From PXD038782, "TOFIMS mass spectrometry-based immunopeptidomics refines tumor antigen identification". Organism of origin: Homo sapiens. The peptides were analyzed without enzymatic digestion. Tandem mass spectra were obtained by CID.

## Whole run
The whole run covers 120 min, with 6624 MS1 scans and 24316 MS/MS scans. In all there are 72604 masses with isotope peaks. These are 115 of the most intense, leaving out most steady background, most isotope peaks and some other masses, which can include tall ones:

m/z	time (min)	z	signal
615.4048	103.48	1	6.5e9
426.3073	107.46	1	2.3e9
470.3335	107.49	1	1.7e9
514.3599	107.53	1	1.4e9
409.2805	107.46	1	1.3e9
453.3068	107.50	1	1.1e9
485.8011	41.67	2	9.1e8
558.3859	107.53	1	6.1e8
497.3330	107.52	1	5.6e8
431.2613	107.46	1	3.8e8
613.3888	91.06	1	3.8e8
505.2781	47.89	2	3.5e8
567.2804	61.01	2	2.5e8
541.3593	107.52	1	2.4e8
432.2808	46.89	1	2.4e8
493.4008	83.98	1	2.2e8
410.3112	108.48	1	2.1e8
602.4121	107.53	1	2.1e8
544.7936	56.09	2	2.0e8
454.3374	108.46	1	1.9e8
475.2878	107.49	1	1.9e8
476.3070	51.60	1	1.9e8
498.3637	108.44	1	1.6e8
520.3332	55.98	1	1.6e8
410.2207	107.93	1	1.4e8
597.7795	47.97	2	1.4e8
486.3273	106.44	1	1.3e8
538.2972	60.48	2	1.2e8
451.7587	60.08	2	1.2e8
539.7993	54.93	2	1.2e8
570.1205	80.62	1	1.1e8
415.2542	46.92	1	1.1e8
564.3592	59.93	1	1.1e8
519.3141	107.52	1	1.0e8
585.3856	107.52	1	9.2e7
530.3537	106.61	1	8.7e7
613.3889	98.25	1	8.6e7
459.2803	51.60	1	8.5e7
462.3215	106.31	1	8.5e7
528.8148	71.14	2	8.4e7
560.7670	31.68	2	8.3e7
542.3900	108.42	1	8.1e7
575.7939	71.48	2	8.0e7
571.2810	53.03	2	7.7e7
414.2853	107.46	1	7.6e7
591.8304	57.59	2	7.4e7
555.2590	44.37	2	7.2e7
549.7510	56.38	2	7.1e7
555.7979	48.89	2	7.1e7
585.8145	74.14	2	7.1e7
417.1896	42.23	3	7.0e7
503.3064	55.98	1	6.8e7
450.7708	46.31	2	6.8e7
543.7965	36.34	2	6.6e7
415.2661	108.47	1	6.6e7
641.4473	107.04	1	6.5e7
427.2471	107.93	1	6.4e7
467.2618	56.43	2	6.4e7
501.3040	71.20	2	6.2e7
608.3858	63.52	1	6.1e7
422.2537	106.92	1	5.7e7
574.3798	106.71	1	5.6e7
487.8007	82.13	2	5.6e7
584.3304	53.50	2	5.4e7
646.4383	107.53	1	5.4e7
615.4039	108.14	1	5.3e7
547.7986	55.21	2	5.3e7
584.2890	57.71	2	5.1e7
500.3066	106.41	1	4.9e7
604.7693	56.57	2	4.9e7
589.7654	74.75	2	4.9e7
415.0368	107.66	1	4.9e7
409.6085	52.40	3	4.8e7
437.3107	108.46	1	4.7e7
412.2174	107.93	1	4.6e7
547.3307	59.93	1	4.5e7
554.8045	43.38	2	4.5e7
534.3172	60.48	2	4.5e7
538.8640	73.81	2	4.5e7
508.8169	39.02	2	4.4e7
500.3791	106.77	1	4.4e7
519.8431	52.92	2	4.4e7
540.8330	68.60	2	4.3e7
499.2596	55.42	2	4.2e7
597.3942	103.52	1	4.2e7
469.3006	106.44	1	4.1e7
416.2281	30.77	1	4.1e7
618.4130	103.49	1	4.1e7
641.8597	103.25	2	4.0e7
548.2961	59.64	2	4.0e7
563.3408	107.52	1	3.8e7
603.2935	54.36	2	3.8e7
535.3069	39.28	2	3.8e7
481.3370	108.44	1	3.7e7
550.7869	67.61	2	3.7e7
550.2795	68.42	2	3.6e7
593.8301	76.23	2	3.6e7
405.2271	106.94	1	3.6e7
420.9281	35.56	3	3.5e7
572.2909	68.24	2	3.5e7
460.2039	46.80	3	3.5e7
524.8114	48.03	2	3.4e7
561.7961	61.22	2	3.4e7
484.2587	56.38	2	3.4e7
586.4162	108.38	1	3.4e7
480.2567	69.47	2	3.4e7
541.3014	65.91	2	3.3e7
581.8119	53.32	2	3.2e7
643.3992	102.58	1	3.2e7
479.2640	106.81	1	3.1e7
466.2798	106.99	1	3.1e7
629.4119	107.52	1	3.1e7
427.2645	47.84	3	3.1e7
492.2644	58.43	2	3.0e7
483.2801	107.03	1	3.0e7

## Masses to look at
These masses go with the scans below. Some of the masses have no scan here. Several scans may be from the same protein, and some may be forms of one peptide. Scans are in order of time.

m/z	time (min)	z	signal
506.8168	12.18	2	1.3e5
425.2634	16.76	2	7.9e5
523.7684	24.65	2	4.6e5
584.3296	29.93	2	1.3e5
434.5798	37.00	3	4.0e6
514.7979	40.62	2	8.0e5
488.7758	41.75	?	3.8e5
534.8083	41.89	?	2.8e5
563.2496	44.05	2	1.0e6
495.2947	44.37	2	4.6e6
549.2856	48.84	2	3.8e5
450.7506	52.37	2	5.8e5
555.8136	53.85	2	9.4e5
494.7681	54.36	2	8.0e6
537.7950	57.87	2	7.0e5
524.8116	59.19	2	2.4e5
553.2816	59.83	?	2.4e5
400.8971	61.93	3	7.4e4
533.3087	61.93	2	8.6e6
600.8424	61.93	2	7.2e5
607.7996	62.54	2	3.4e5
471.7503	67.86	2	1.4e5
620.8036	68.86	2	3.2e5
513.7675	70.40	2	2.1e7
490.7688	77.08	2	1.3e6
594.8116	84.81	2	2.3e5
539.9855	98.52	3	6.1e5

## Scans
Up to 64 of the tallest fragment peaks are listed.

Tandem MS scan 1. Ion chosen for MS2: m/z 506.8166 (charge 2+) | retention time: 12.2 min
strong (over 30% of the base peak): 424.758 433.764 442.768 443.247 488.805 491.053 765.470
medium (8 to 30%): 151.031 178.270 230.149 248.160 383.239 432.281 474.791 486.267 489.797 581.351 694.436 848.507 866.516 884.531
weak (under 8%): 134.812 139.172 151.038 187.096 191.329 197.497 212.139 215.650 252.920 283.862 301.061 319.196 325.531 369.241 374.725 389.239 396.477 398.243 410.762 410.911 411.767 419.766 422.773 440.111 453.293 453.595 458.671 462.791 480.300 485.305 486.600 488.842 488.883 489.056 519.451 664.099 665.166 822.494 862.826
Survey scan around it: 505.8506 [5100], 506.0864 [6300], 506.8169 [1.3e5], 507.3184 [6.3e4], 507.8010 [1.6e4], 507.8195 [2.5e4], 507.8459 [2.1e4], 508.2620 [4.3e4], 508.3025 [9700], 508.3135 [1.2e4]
Proposed peptide: APRKQLATK
Match confidence: 0.99
Matched peaks:
- 248.160: y_2 +TK
- 319.196: y_3 +A
- 432.281: y_4 +L
- 422.773: y_7 2+ +RKQ
- 453.293: b_4
- 581.351: b_5 +Q
- 694.436: b_6 +L
- 765.470: b_7 +A
- 383.239: b_7 2+
- 866.516: b_8 +T
- 433.764: b_8 2+
- 230.149: y_2-H2O
- 374.725: b_7-NH3 2+
- 848.507: b_8-H2O
- 424.758: b_8-H2O 2+

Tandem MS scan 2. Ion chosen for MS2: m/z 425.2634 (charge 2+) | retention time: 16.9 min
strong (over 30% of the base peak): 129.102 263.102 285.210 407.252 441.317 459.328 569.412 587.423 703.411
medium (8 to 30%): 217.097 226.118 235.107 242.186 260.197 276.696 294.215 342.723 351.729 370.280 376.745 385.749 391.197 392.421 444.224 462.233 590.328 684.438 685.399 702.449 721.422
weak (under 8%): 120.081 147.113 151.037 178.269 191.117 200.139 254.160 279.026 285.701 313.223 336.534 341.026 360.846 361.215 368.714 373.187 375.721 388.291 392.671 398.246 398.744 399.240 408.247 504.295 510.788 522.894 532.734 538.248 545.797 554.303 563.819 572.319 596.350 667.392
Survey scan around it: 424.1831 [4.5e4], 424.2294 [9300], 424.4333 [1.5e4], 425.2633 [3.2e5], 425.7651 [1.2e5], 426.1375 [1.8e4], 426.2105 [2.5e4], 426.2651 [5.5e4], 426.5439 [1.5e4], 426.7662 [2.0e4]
Proposed peptide: FDKAKLK
Match confidence: 0.90
Matched peaks:
- 147.113: y_1 +K
- 260.197: y_2 +L
- 388.291: y_3 +K
- 459.328: y_4 +A
- 587.423: y_5 +K
- 294.215: y_5 2+
- 702.449: y_6 +D
- 351.729: y_6 2+
- 263.102: b_2 +FD
- 391.197: b_3 +K
- 462.233: b_4 +A
- 590.328: b_5 +K
- 703.411: b_6 +L
- 129.102: y_1-H2O
- 242.186: y_2-H2O
- 370.280: y_3-H2O
- 441.317: y_4-H2O
- 285.701: y_5-NH3 2+
- 684.438: y_6-H2O
- 342.723: y_6-H2O 2+
- 373.187: b_3-H2O
- 444.224: b_4-H2O
- 572.319: b_5-H2O
- 685.399: b_6-H2O
- 235.107: a_2
- 200.139: int(KA)
- 313.223: int(AKL)
- 120.081: F immonium

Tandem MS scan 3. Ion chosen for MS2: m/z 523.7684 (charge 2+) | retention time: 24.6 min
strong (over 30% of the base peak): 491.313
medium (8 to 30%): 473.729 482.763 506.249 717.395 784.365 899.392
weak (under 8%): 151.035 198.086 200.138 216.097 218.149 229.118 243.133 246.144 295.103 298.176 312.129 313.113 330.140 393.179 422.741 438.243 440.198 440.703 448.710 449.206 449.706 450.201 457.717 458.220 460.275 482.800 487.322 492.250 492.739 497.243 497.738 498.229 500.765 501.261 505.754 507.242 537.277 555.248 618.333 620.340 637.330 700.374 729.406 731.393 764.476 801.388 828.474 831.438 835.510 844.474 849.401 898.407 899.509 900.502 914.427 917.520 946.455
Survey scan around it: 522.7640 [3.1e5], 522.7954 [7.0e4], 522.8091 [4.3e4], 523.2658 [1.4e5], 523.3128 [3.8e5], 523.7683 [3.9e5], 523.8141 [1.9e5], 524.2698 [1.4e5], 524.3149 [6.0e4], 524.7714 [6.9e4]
Proposed peptide: QSNPKVM(ox)NL
Match confidence: 0.99
Matched peaks:
- 246.144: y_2 +NL
- 393.179: y_3 +M(ox)
- 492.250: y_4 +V
- 620.340: y_5 +K
- 717.395: y_6 +P
- 831.438: y_7 +N
- 216.097: b_2 +QS
- 330.140: b_3 +N
- 801.388: b_7
- 458.220: b_8 2+ +N
- 229.118: y_2-NH3
- 700.374: y_6-NH3
- 198.086: b_2-H2O
- 312.129: b_3-H2O
- 313.113: b_3-NH3
- 537.277: b_5-H2O
- 637.330: b_6-NH3
- 784.365: b_7-NH3
- 898.407: b_8-NH3
- 449.706: b_8-NH3 2+

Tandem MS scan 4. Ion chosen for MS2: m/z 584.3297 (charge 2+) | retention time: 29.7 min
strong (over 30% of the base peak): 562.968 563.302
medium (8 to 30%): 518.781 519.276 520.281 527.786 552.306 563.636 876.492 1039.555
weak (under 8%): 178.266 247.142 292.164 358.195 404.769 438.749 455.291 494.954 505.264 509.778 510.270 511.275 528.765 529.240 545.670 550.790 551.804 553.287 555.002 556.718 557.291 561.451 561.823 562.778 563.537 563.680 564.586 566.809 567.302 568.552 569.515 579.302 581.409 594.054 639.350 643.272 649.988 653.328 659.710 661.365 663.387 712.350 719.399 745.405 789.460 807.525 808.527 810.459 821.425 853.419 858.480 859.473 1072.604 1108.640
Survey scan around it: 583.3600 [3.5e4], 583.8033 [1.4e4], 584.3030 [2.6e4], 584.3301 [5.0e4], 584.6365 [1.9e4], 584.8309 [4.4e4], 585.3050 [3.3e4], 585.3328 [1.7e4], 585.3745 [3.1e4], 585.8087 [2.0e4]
Proposed peptide: KYSKRFPEL
Match confidence: 0.99
Matched peaks:
- 358.195: y_3 +PEL
- 505.264: y_4 +F
- 661.365: y_5 +R
- 789.460: y_6 +K
- 876.492: y_7 +S
- 438.749: y_7 2+
- 1039.555: y_8 +Y
- 520.281: y_8 2+
- 292.164: b_2 +KY
- 663.387: b_5 +SKR
- 810.459: b_6 +F
- 518.781: b_8 2+ +PE
- 858.480: y_7-H2O
- 859.473: y_7-NH3
- 511.275: y_8-H2O 2+
- 509.778: b_8-H2O 2+
- 510.270: b_8-NH3 2+

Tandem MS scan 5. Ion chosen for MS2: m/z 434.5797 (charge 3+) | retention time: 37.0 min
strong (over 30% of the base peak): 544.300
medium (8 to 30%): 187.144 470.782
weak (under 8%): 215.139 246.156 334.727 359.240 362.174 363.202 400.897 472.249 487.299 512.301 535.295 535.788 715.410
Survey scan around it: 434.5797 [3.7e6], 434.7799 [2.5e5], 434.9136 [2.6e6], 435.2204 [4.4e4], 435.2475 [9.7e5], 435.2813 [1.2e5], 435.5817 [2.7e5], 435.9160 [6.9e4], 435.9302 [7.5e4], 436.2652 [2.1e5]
Proposed peptide: TIM(ox)PKDIQLAR
Match confidence: 0.99
Matched peaks:
- 246.156: y_2 +AR
- 359.240: y_3 +L
- 487.299: y_4 +Q
- 715.410: y_6 +DI
- 470.782: y_8 2+ +PK
- 544.300: y_9 2+ +M(ox)
- 363.202: y_9 3+
- 400.897: y_10 3+ +I
- 215.139: b_2 +TI
- 362.174: b_3 +M(ox)
- 472.249: b_8 2+
- 512.301: y_9-CH4SO 2+
- 535.295: y_9-H2O 2+
- 535.788: y_9-NH3 2+
- 187.144: a_2

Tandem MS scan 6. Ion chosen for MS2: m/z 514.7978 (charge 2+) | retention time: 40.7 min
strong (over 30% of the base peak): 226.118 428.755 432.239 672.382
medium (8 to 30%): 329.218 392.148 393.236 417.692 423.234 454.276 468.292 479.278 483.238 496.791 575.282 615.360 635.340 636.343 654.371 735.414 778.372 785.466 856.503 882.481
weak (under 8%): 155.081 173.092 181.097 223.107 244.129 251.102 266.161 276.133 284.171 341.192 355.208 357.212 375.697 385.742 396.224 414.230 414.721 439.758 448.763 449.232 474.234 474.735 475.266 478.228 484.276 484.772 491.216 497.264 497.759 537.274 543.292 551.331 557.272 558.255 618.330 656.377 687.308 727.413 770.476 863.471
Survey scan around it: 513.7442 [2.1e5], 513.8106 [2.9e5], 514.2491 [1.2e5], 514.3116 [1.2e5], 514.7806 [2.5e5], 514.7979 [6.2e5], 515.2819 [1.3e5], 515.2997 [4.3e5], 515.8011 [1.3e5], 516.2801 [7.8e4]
Proposed peptide: ATALGFLAHK
Match confidence: 0.99
Matched peaks:
- 284.171: y_2 +HK
- 355.208: y_3 +A
- 468.292: y_4 +L
- 615.360: y_5 +F
- 672.382: y_6 +G
- 785.466: y_7 +L
- 393.236: y_7 2+
- 856.503: y_8 +A
- 428.755: y_8 2+
- 479.278: y_9 2+ +T
- 173.092: b_2 +AT
- 244.129: b_3 +A
- 357.212: b_4 +L
- 414.230: b_5 +G
- 882.481: b_9
- 266.161: y_2-H2O
- 155.081: b_2-H2O
- 226.118: b_3-H2O
- 396.224: b_5-H2O
- 543.292: b_6-H2O
- 656.377: b_7-H2O
- 727.413: b_8-H2O
- 329.218: a_4

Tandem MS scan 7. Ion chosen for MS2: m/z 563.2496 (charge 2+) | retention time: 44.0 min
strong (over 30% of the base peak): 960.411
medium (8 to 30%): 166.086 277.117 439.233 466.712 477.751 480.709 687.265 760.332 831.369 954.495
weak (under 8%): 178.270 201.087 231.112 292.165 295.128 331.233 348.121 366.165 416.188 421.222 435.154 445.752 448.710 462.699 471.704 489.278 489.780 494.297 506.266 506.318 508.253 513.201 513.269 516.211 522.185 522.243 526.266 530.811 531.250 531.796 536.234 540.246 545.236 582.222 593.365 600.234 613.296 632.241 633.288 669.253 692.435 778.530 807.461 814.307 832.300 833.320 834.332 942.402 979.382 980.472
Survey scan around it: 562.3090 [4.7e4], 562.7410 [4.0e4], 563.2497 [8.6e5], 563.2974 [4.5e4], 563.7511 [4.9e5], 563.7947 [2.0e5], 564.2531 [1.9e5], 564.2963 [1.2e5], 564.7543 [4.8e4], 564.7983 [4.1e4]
Proposed peptide: KYFSSM(ox)AEF
Match confidence: 0.99
Matched peaks:
- 166.086: y_1 +F
- 295.128: y_2 +E
- 366.165: y_3 +A
- 513.201: y_4 +M(ox)
- 600.234: y_5 +S
- 687.265: y_6 +S
- 834.332: y_7 +F
- 292.165: b_2 +KY
- 439.233: b_3 +F
- 526.266: b_4 +S
- 613.296: b_5 +S
- 760.332: b_6 +M(ox)
- 831.369: b_7 +A
- 416.188: b_7 2+
- 960.411: b_8 +E
- 480.709: b_8 2+
- 277.117: y_2-H2O
- 536.234: y_5-CH4SO
- 582.222: y_5-H2O
- 669.253: y_6-H2O
- 979.382: y_8-H2O
- 421.222: b_3-H2O
- 508.253: b_4-H2O
- 942.402: b_8-H2O
- 471.704: b_8-H2O 2+
- 531.250: p-CH4SO 2+
- 201.087: int(AE)
- 348.121: int(M(ox)AE)
Apparently also in the isolation window: TAM(ox)DVVYALK (2+), giving y_3 331.233, b_4 435.154, y_4 494.297, y_5 593.365, b_6 633.288, y_6 692.435, y_7 807.461, y_8 954.495, b_9 980.472

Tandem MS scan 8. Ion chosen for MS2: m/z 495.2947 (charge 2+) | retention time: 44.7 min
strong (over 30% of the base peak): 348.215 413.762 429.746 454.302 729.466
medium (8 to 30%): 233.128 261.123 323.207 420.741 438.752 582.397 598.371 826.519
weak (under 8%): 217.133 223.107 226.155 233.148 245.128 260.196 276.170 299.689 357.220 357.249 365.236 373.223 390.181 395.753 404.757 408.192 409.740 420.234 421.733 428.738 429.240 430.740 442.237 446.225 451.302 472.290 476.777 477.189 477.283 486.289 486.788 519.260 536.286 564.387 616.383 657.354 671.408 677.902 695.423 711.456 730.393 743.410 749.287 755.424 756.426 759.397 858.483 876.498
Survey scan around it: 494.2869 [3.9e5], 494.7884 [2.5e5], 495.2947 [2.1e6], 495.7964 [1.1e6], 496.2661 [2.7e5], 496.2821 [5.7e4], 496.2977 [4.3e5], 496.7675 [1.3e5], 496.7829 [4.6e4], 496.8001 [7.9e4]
Proposed peptide: YPFKPPKI
Match confidence: 0.99
Matched peaks:
- 260.196: y_2 +KI
- 357.249: y_3 +P
- 454.302: y_4 +P
- 582.397: y_5 +K
- 729.466: y_6 +F
- 365.236: y_6 2+
- 826.519: y_7 +P
- 413.762: y_7 2+
- 261.123: b_2 +YP
- 408.192: b_3 +F
- 536.286: b_4 +K
- 730.393: b_6 +PP
- 858.483: b_7 +K
- 429.746: b_7 2+
- 390.181: b_3-H2O
- 519.260: b_4-NH3
- 420.741: b_7-H2O 2+
- 233.128: a_2
- 486.289: p-H2O 2+
- 217.133: int(PF-CO)
- 226.155: int(KP)
- 245.128: int(PF)
- 276.170: int(FK)
- 323.207: int(KPP)
- 373.223: int(PFK)
- 451.302: int(KPPK)
- 695.423: int(PFKPPK)

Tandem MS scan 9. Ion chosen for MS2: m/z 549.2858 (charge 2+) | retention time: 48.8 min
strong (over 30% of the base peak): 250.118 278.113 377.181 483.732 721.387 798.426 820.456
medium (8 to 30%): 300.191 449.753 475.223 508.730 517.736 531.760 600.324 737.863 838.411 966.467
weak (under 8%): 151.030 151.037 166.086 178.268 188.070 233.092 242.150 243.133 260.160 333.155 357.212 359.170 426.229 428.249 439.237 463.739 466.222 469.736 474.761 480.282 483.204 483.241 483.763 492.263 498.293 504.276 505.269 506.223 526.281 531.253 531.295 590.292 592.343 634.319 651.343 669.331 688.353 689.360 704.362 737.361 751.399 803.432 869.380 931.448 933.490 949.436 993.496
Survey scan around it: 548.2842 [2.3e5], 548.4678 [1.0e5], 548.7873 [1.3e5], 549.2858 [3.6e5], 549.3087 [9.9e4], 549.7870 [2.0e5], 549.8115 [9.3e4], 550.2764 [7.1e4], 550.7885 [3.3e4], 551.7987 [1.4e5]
Proposed peptide: NYVEKGFQI
Match confidence: 0.99
Matched peaks:
- 260.160: y_2 +QI
- 592.343: y_5 +KGF
- 721.387: y_6 +E
- 820.456: y_7 +V
- 492.263: y_8 2+ +Y
- 278.113: b_2 +NY
- 377.181: b_3 +V
- 506.223: b_4 +E
- 634.319: b_5 +K
- 838.411: b_7 +GF
- 966.467: b_8 +Q
- 483.732: b_8 2+
- 242.150: y_2-H2O
- 243.133: y_2-NH3
- 704.362: y_6-NH3
- 803.432: y_7-NH3
- 359.170: b_3-H2O
- 949.436: b_8-NH3
- 475.223: b_8-NH3 2+
- 250.118: a_2
- 333.155: int(GFQ)
- 357.212: int(VEK)

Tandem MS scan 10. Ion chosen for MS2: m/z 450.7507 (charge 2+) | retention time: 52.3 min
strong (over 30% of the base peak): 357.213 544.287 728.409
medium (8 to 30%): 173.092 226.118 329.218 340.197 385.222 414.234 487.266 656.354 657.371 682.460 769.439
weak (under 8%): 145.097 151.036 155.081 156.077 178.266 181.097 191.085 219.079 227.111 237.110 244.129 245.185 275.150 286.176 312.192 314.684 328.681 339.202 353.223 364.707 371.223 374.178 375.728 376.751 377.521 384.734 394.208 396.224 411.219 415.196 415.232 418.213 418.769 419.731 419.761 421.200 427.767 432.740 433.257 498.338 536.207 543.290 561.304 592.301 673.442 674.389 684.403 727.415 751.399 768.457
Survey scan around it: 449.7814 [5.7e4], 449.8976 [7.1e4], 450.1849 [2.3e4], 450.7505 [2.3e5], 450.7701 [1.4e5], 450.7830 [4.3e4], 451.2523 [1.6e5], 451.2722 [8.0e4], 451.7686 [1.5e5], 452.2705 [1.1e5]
Compared with scan 6, this peptide measures about 128.09 Da lighter. Shared peaks include scan 6's b_2, b_3, b_4 and b_5. Shifted by that mass: scan 6's y_2 to 156.077 (y_1 here), y_3 to 227.111 (y_2 here), y_4 to 340.197 (y_3 here), y_5 to 487.266 (y_4 here), y_6 to 544.287 (y_5 here).
Proposed peptide: ATALGFLAH
Match confidence: 0.99
Matched peaks:
- 156.077: y_1 +H
- 227.111: y_2 +A
- 340.197: y_3 +L
- 487.266: y_4 +F
- 544.287: y_5 +G
- 657.371: y_6 +L
- 728.409: y_7 +A
- 364.707: y_7 2+
- 415.232: y_8 2+ +T
- 173.092: b_2 +AT
- 244.129: b_3 +A
- 357.213: b_4 +L
- 414.234: b_5 +G
- 561.304: b_6 +F
- 674.389: b_7 +L
- 155.081: b_2-H2O
- 226.118: b_3-H2O
- 339.202: b_4-H2O
- 396.224: b_5-H2O
- 543.290: b_6-H2O
- 727.415: b_8-H2O
- 145.097: a_2
- 329.218: a_4
- 286.176: int(TAL)

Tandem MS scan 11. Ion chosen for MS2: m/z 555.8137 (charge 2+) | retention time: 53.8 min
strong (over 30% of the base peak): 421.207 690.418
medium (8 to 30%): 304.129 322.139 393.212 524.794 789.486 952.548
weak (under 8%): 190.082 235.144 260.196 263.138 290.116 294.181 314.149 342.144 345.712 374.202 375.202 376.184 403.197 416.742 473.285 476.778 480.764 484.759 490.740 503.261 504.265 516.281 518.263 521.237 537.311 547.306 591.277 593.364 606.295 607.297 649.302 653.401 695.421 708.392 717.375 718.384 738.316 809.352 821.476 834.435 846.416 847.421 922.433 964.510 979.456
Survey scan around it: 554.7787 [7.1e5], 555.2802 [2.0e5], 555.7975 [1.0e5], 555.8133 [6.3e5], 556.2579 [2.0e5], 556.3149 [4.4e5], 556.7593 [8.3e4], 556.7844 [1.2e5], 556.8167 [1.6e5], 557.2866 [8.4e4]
Proposed peptide: GTYVPGYLLK
Match confidence: 0.99
Matched peaks:
- 260.196: y_2 +LK
- 593.364: y_5 +GYL
- 690.418: y_6 +P
- 345.712: y_6 2+
- 789.486: y_7 +V
- 952.548: y_8 +Y
- 476.778: y_8 2+
- 322.139: b_3 +GTY
- 421.207: b_4 +V
- 518.263: b_5 +P
- 964.510: b_9
- 304.129: b_3-H2O
- 403.197: b_4-H2O
- 393.212: a_4
- 235.144: int(YV-CO)
- 263.138: int(YV)

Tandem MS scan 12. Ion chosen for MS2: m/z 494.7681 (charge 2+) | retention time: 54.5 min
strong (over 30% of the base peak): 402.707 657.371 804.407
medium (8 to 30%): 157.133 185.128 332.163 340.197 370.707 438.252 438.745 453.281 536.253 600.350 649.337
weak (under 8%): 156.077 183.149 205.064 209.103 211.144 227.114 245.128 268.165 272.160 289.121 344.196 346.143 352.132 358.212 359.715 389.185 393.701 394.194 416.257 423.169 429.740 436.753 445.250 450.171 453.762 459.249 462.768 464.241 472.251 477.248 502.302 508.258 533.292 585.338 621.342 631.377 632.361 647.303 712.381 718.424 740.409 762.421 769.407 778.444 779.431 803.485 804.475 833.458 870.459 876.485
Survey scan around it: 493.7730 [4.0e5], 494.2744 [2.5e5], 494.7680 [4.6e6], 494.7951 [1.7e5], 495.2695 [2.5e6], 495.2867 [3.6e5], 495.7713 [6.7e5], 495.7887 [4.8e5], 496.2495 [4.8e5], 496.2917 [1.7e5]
Proposed peptide: AIM(ox)GFILAH
Match confidence: 0.99
Matched peaks:
- 156.077: y_1 +H
- 227.114: y_2 +A
- 340.197: y_3 +L
- 453.281: y_4 +I
- 600.350: y_5 +F
- 657.371: y_6 +G
- 804.407: y_7 +M(ox)
- 402.707: y_7 2+
- 459.249: y_8 2+ +I
- 185.128: b_2 +AI
- 332.163: b_3 +M(ox)
- 389.185: b_4 +G
- 536.253: b_5 +F
- 649.337: b_6 +I
- 762.421: b_7 +L
- 833.458: b_8 +A
- 209.103: y_2-H2O
- 740.409: y_7-CH4SO
- 370.707: y_7-CH4SO 2+
- 268.165: b_3-CH4SO
- 472.251: b_5-CH4SO
- 585.338: b_6-CH4SO
- 157.133: a_2
- 508.258: a_5
- 621.342: a_6
- 462.768: p-CH4SO 2+
- 205.064: int(M(ox)G)
- 352.132: int(M(ox)GF)

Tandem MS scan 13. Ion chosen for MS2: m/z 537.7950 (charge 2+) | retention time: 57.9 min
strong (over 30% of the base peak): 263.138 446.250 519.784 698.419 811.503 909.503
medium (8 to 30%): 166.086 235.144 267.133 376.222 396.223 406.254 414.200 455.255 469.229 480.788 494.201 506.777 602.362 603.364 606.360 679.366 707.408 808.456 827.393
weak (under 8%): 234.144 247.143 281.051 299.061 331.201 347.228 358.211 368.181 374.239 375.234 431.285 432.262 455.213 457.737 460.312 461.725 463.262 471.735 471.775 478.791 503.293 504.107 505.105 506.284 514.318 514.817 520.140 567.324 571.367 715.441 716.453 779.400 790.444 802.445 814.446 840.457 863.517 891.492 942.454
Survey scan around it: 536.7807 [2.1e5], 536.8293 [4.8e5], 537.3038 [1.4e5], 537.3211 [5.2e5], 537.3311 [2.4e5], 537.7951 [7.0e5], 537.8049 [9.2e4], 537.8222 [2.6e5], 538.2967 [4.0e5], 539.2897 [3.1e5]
Proposed peptide: VPAQPITTTF
Match confidence: 0.99
Matched peaks:
- 166.086: y_1 +F
- 267.133: y_2 +T
- 368.181: y_3 +T
- 469.229: y_4 +T
- 679.366: y_6 +PI
- 396.223: b_4
- 606.360: b_6 +PI
- 707.408: b_7 +T
- 808.456: b_8 +T
- 909.503: b_9 +T
- 790.444: b_8-H2O
- 891.492: b_9-H2O
Apparently also in the isolation window: LPFLVQRTV (2+), giving b_3 358.211, y_3 375.234, y_4 503.293, y_5 602.362, b_6 698.419, y_6 715.441

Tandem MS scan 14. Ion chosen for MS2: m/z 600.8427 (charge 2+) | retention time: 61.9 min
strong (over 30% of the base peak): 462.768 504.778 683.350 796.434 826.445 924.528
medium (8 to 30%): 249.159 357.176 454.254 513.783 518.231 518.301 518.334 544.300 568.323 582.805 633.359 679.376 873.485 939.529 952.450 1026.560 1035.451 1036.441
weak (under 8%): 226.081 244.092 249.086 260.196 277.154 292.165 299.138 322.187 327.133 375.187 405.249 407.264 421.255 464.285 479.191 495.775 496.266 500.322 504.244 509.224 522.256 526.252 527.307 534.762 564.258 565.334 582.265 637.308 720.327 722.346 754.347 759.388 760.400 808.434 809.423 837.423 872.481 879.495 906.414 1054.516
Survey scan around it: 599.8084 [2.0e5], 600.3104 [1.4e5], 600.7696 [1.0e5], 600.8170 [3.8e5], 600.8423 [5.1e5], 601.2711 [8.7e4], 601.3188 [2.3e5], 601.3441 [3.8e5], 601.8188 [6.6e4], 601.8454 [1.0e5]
Proposed peptide: IYKIDFVRF
Match confidence: 0.99
Matched peaks:
- 322.187: y_2 +RF
- 421.255: y_3 +V
- 568.323: y_4 +F
- 683.350: y_5 +D
- 796.434: y_6 +I
- 924.528: y_7 +K
- 462.768: y_7 2+
- 544.300: y_8 2+ +Y
- 277.154: b_2 +IY
- 405.249: b_3 +K
- 518.334: b_4 +I
- 633.359: b_5 +D
- 879.495: b_7 +FV
- 518.301: b_8 2+ +R
- 454.254: y_7-NH3 2+
- 500.322: b_4-H2O
- 249.159: a_2
- 292.165: int(YK)
Apparently also in the isolation window: SSSLFNTGFLK (2+), giving y_2 260.196, b_4 375.187, y_3 407.264, y_4 464.285, b_5 522.256, y_5 565.334, y_6 679.376, y_7 826.445, y_8 939.529, y_9 1026.560, b_10 1054.516

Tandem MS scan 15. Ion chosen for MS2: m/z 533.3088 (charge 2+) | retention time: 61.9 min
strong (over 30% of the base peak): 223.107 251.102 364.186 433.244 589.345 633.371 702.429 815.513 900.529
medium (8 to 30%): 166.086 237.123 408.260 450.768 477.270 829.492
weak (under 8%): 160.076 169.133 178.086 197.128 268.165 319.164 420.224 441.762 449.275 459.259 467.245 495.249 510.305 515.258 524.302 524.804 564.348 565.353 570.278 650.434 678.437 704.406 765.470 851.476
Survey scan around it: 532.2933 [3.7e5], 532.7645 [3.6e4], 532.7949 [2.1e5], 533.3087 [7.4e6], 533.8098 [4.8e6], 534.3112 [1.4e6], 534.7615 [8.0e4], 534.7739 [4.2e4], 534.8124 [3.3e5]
Proposed peptide: SYILRPVAF
Match confidence: 0.99
Matched peaks:
- 166.086: y_1 +F
- 237.123: y_2 +A
- 433.244: y_4 +PV
- 589.345: y_5 +R
- 702.429: y_6 +L
- 815.513: y_7 +I
- 408.260: y_7 2+
- 251.102: b_2 +SY
- 364.186: b_3 +I
- 477.270: b_4 +L
- 633.371: b_5 +R
- 829.492: b_7 +PV
- 900.529: b_8 +A
- 450.768: b_8 2+
- 459.259: b_4-H2O
- 441.762: b_8-H2O 2+
- 223.107: a_2
- 449.275: a_4
- 524.302: p-H2O 2+
- 169.133: int(PV-CO)
- 197.128: int(PV)
- 268.165: int(PVA)
- 524.804: p-H2O 2+ isotope

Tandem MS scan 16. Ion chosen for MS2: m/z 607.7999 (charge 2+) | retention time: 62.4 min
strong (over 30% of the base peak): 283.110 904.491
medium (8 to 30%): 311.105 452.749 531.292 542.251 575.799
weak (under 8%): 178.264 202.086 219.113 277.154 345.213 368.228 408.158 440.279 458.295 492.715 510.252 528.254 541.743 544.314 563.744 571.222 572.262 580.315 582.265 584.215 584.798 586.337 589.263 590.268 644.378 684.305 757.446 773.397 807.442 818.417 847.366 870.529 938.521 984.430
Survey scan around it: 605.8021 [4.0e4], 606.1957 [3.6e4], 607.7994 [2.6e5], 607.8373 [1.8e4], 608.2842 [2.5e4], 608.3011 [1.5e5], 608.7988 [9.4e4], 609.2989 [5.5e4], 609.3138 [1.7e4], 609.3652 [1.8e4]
Proposed peptide: M(ox)YPYIYHVL
Match confidence: 0.99
Matched peaks:
- 368.228: y_3 +HVL
- 531.292: y_4 +Y
- 644.378: y_5 +I
- 807.442: y_6 +Y
- 904.491: y_7 +P
- 452.749: y_7 2+
- 311.105: b_2 +M(ox)Y
- 408.158: b_3 +P
- 571.222: b_4 +Y
- 684.305: b_5 +I
- 847.366: b_6 +Y
- 984.430: b_7 +H
- 492.715: b_7 2+
- 542.251: b_8 2+ +V
- 283.110: a_2
- 575.799: p-CH4SO 2+
- 277.154: int(YI)
- 773.397: int(PYIYHV)

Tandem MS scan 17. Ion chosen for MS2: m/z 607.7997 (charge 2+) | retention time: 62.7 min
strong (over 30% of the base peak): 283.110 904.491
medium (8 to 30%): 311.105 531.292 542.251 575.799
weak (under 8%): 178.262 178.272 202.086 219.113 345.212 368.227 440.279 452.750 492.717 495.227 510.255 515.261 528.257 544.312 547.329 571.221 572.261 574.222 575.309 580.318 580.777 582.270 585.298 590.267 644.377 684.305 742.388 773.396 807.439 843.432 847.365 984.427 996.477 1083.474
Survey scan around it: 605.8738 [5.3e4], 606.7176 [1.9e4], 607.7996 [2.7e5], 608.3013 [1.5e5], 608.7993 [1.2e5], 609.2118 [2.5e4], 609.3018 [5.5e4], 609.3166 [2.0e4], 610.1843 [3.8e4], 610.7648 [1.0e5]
The same precursor as scan 16 and at about the same time. Shared peaks include that scan's b_7 2+, b_8 2+, y_3, y_4, y_5, y_6, y_7 and y_7 2+.
Proposed peptide: M(ox)YPYIYHVL
Match confidence: 0.99
Matched peaks:
- 368.227: y_3 +HVL
- 531.292: y_4 +Y
- 644.377: y_5 +I
- 807.439: y_6 +Y
- 904.491: y_7 +P
- 452.750: y_7 2+
- 311.105: b_2 +M(ox)Y
- 571.221: b_4 +PY
- 684.305: b_5 +I
- 847.365: b_6 +Y
- 984.427: b_7 +H
- 492.717: b_7 2+
- 542.251: b_8 2+ +V
- 283.110: a_2
- 575.799: p-CH4SO 2+
- 773.396: int(PYIYHV)

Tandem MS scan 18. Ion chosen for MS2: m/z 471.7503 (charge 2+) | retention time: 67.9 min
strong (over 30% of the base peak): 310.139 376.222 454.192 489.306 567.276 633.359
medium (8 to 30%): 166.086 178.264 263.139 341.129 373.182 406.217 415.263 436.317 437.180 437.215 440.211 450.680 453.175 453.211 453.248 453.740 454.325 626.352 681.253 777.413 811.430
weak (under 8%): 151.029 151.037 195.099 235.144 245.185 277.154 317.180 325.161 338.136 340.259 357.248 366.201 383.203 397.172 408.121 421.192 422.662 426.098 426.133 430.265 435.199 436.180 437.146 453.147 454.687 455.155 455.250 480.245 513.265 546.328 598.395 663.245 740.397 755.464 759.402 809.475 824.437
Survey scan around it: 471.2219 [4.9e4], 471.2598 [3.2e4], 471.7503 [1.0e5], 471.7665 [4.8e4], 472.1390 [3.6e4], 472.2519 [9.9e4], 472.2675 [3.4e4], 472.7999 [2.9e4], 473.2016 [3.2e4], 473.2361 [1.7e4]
Proposed peptide: VYIIGSSGF
Match confidence: 0.99
Matched peaks:
- 166.086: y_1 +F
- 310.139: y_3 +SG
- 397.172: y_4 +S
- 454.192: y_5 +G
- 567.276: y_6 +I
- 263.139: b_2 +VY
- 376.222: b_3 +I
- 489.306: b_4 +I
- 546.328: b_5 +G
- 633.359: b_6 +S
- 777.413: b_8 +SG
- 436.180: y_5-H2O
- 759.402: b_8-H2O
- 235.144: a_2
- 277.154: int(YI)

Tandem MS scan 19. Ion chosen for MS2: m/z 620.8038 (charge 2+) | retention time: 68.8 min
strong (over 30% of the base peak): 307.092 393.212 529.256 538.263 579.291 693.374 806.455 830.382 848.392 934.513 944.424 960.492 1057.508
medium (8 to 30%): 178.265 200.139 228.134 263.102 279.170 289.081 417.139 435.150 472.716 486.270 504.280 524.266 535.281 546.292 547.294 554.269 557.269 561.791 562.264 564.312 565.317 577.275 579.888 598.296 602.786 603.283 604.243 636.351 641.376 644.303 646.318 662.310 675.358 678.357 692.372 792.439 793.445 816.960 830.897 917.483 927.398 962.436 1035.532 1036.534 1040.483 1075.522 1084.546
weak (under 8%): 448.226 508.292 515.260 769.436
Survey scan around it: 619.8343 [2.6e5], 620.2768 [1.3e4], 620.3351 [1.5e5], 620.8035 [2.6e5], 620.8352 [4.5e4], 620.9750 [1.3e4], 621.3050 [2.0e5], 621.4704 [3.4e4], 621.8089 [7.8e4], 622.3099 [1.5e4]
Proposed peptide: unidentified

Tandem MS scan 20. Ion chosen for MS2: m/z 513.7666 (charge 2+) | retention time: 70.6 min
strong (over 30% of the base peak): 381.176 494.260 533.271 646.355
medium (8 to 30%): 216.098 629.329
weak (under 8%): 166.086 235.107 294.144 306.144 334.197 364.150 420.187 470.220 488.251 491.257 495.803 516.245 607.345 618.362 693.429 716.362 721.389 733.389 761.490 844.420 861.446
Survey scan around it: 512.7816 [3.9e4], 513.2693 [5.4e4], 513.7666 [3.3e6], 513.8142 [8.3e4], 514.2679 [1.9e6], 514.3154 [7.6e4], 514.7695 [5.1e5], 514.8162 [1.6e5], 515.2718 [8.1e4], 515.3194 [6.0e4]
Proposed peptide: AYANIISQF
Match confidence: 0.99
Matched peaks:
- 166.086: y_1 +F
- 294.144: y_2 +Q
- 381.176: y_3 +S
- 494.260: y_4 +I
- 607.345: y_5 +I
- 721.389: y_6 +N
- 235.107: b_2 +AY
- 306.144: b_3 +A
- 420.187: b_4 +N
- 533.271: b_5 +I
- 646.355: b_6 +I
- 733.389: b_7 +S
- 861.446: b_8 +Q
- 364.150: y_3-NH3
- 516.245: b_5-NH3
- 629.329: b_6-NH3
- 716.362: b_7-NH3
- 844.420: b_8-NH3
- 618.362: a_6
- 216.098: int(SQ)

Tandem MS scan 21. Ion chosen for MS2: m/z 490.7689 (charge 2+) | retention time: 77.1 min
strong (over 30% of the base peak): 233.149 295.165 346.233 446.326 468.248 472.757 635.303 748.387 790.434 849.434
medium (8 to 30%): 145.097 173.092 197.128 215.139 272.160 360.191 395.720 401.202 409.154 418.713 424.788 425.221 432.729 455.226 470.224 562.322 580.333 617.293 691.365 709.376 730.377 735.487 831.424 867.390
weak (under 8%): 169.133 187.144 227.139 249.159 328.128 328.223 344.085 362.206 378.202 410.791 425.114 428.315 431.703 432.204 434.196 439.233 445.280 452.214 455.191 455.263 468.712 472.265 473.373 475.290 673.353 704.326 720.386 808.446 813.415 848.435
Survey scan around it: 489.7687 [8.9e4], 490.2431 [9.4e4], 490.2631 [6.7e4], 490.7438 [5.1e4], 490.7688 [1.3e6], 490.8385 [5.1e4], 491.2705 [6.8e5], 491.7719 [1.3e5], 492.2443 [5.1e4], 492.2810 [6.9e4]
Proposed peptide: TAVESFLTI
Match confidence: 0.99
Matched peaks:
- 233.149: y_2 +TI
- 346.233: y_3 +L
- 580.333: y_5 +SF
- 709.376: y_6 +E
- 808.446: y_7 +V
- 173.092: b_2 +TA
- 272.160: b_3 +V
- 401.202: b_4 +E
- 635.303: b_6 +SF
- 748.387: b_7 +L
- 849.434: b_8 +T
- 215.139: y_2-H2O
- 328.223: y_3-H2O
- 475.290: y_4-H2O
- 562.322: y_5-H2O
- 691.365: y_6-H2O
- 790.434: y_7-H2O
- 470.224: b_5-H2O
- 617.293: b_6-H2O
- 730.377: b_7-H2O
- 831.424: b_8-H2O
- 145.097: a_2
- 362.206: int(FLT)

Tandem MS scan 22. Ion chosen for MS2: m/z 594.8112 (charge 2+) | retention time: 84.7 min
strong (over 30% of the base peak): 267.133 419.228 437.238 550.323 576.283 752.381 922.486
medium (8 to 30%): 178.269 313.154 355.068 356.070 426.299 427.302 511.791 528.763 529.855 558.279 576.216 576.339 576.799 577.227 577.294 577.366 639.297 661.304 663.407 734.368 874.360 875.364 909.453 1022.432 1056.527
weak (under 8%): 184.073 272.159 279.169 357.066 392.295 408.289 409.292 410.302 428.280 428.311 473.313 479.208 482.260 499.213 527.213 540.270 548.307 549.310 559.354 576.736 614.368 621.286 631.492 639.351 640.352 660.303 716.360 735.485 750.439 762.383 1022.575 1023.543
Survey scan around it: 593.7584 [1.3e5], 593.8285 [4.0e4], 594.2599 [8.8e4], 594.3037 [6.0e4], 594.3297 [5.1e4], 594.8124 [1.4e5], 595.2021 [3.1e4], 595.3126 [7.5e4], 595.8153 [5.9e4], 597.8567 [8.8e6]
Proposed peptide: SYSTSLIGLTF
Match confidence: 0.99
Matched peaks:
- 267.133: y_2 +TF
- 437.238: y_4 +GL
- 550.323: y_5 +I
- 663.407: y_6 +L
- 750.439: y_7 +S
- 639.297: b_6
- 752.381: b_7 +I
- 922.486: b_9 +GL
- 1023.543: b_10 +T
- 419.228: y_4-H2O
- 621.286: b_6-H2O
- 734.368: b_7-H2O
- 272.159: int(GLT)

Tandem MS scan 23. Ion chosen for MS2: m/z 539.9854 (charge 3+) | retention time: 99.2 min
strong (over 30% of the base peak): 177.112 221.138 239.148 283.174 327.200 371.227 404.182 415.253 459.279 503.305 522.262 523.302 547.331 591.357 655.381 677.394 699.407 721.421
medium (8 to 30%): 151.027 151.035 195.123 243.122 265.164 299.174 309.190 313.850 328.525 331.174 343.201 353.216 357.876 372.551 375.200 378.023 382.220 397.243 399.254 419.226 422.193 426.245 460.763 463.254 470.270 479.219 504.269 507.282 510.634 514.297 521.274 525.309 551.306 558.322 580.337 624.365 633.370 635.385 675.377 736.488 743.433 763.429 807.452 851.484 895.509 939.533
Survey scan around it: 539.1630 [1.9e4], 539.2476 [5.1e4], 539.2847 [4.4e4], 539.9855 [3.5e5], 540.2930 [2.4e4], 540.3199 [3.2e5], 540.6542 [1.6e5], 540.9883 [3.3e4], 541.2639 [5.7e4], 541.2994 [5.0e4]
Proposed peptide: unassigned

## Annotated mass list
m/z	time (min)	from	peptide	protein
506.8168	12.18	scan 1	APRKQLATK	H3-3A (or a close relative)
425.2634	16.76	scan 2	FDKAKLK	-
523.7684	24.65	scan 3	QSNPKVM(ox)NL	ST13P5 (or a close relative)
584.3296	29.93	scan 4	KYSKRFPEL	PRPF31
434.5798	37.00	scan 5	TIM(ox)PKDIQLAR	H3-3A (or a close relative)
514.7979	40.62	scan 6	ATALGFLAHK	MAOB
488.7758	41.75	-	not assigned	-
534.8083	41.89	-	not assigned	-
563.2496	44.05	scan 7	KYFSSM(ox)AEF	PRPF31
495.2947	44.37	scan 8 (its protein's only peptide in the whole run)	YPFKPPKI	UBE2L3 (or a close relative) (rests on one peptide)
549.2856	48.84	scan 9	NYVEKGFQI	SLC38A6
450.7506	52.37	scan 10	ATALGFLAH	MAOB
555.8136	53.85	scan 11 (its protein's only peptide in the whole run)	GTYVPGYLLK	ADGRG1 (rests on one peptide)
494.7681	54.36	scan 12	AIM(ox)GFILAH	MAOB
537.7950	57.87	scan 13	VPAQPITTTF	MAOB
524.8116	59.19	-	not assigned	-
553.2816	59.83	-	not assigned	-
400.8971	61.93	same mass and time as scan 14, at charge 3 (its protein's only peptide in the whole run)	IYKIDFVRF	UNC119 (rests on one peptide)
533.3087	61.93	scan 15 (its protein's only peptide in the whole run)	SYILRPVAF	SLC28A1 (rests on one peptide)
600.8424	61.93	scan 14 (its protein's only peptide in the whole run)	IYKIDFVRF	UNC119 (rests on one peptide)
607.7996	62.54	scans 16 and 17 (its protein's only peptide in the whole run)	M(ox)YPYIYHVL	FAM120C (rests on one peptide)
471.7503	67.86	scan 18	VYIIGSSGF	SCCPDH
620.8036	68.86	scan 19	not assigned	-
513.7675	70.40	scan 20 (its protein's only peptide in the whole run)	AYANIISQF	SLC47A2 (rests on one peptide)
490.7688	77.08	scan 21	TAVESFLTI	SCCPDH
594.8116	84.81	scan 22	SYSTSLIGLTF	TMEM70
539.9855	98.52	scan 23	not assigned	-

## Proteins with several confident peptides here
- Scans 1 and 5: 2 peptides of Histone H3.3 (H3-3A, P84243). These scans cover residues 16-24 and 119-129 of its 136 residues. Each could also come from a close relative.
- Scans 4 and 7: 2 peptides of U4/U6 small nuclear ribonucleoprotein Prp31 (PRPF31, Q8WWY3). These scans cover residues 117-125 and 478-486 of its 499 residues.
- Scans 6, 10, 12 and 13: 4 peptides of Amine oxidase [flavin-containing] B (MAOB, P27338). These scans cover residues 339-347, 472-481 and 504-513 of its 520 residues.
- Scans 18 and 21: 2 peptides of Saccharopine dehydrogenase-like oxidoreductase (SCCPDH, Q8NBX0). These scans cover residues 146-154 and 175-183 of its 429 residues.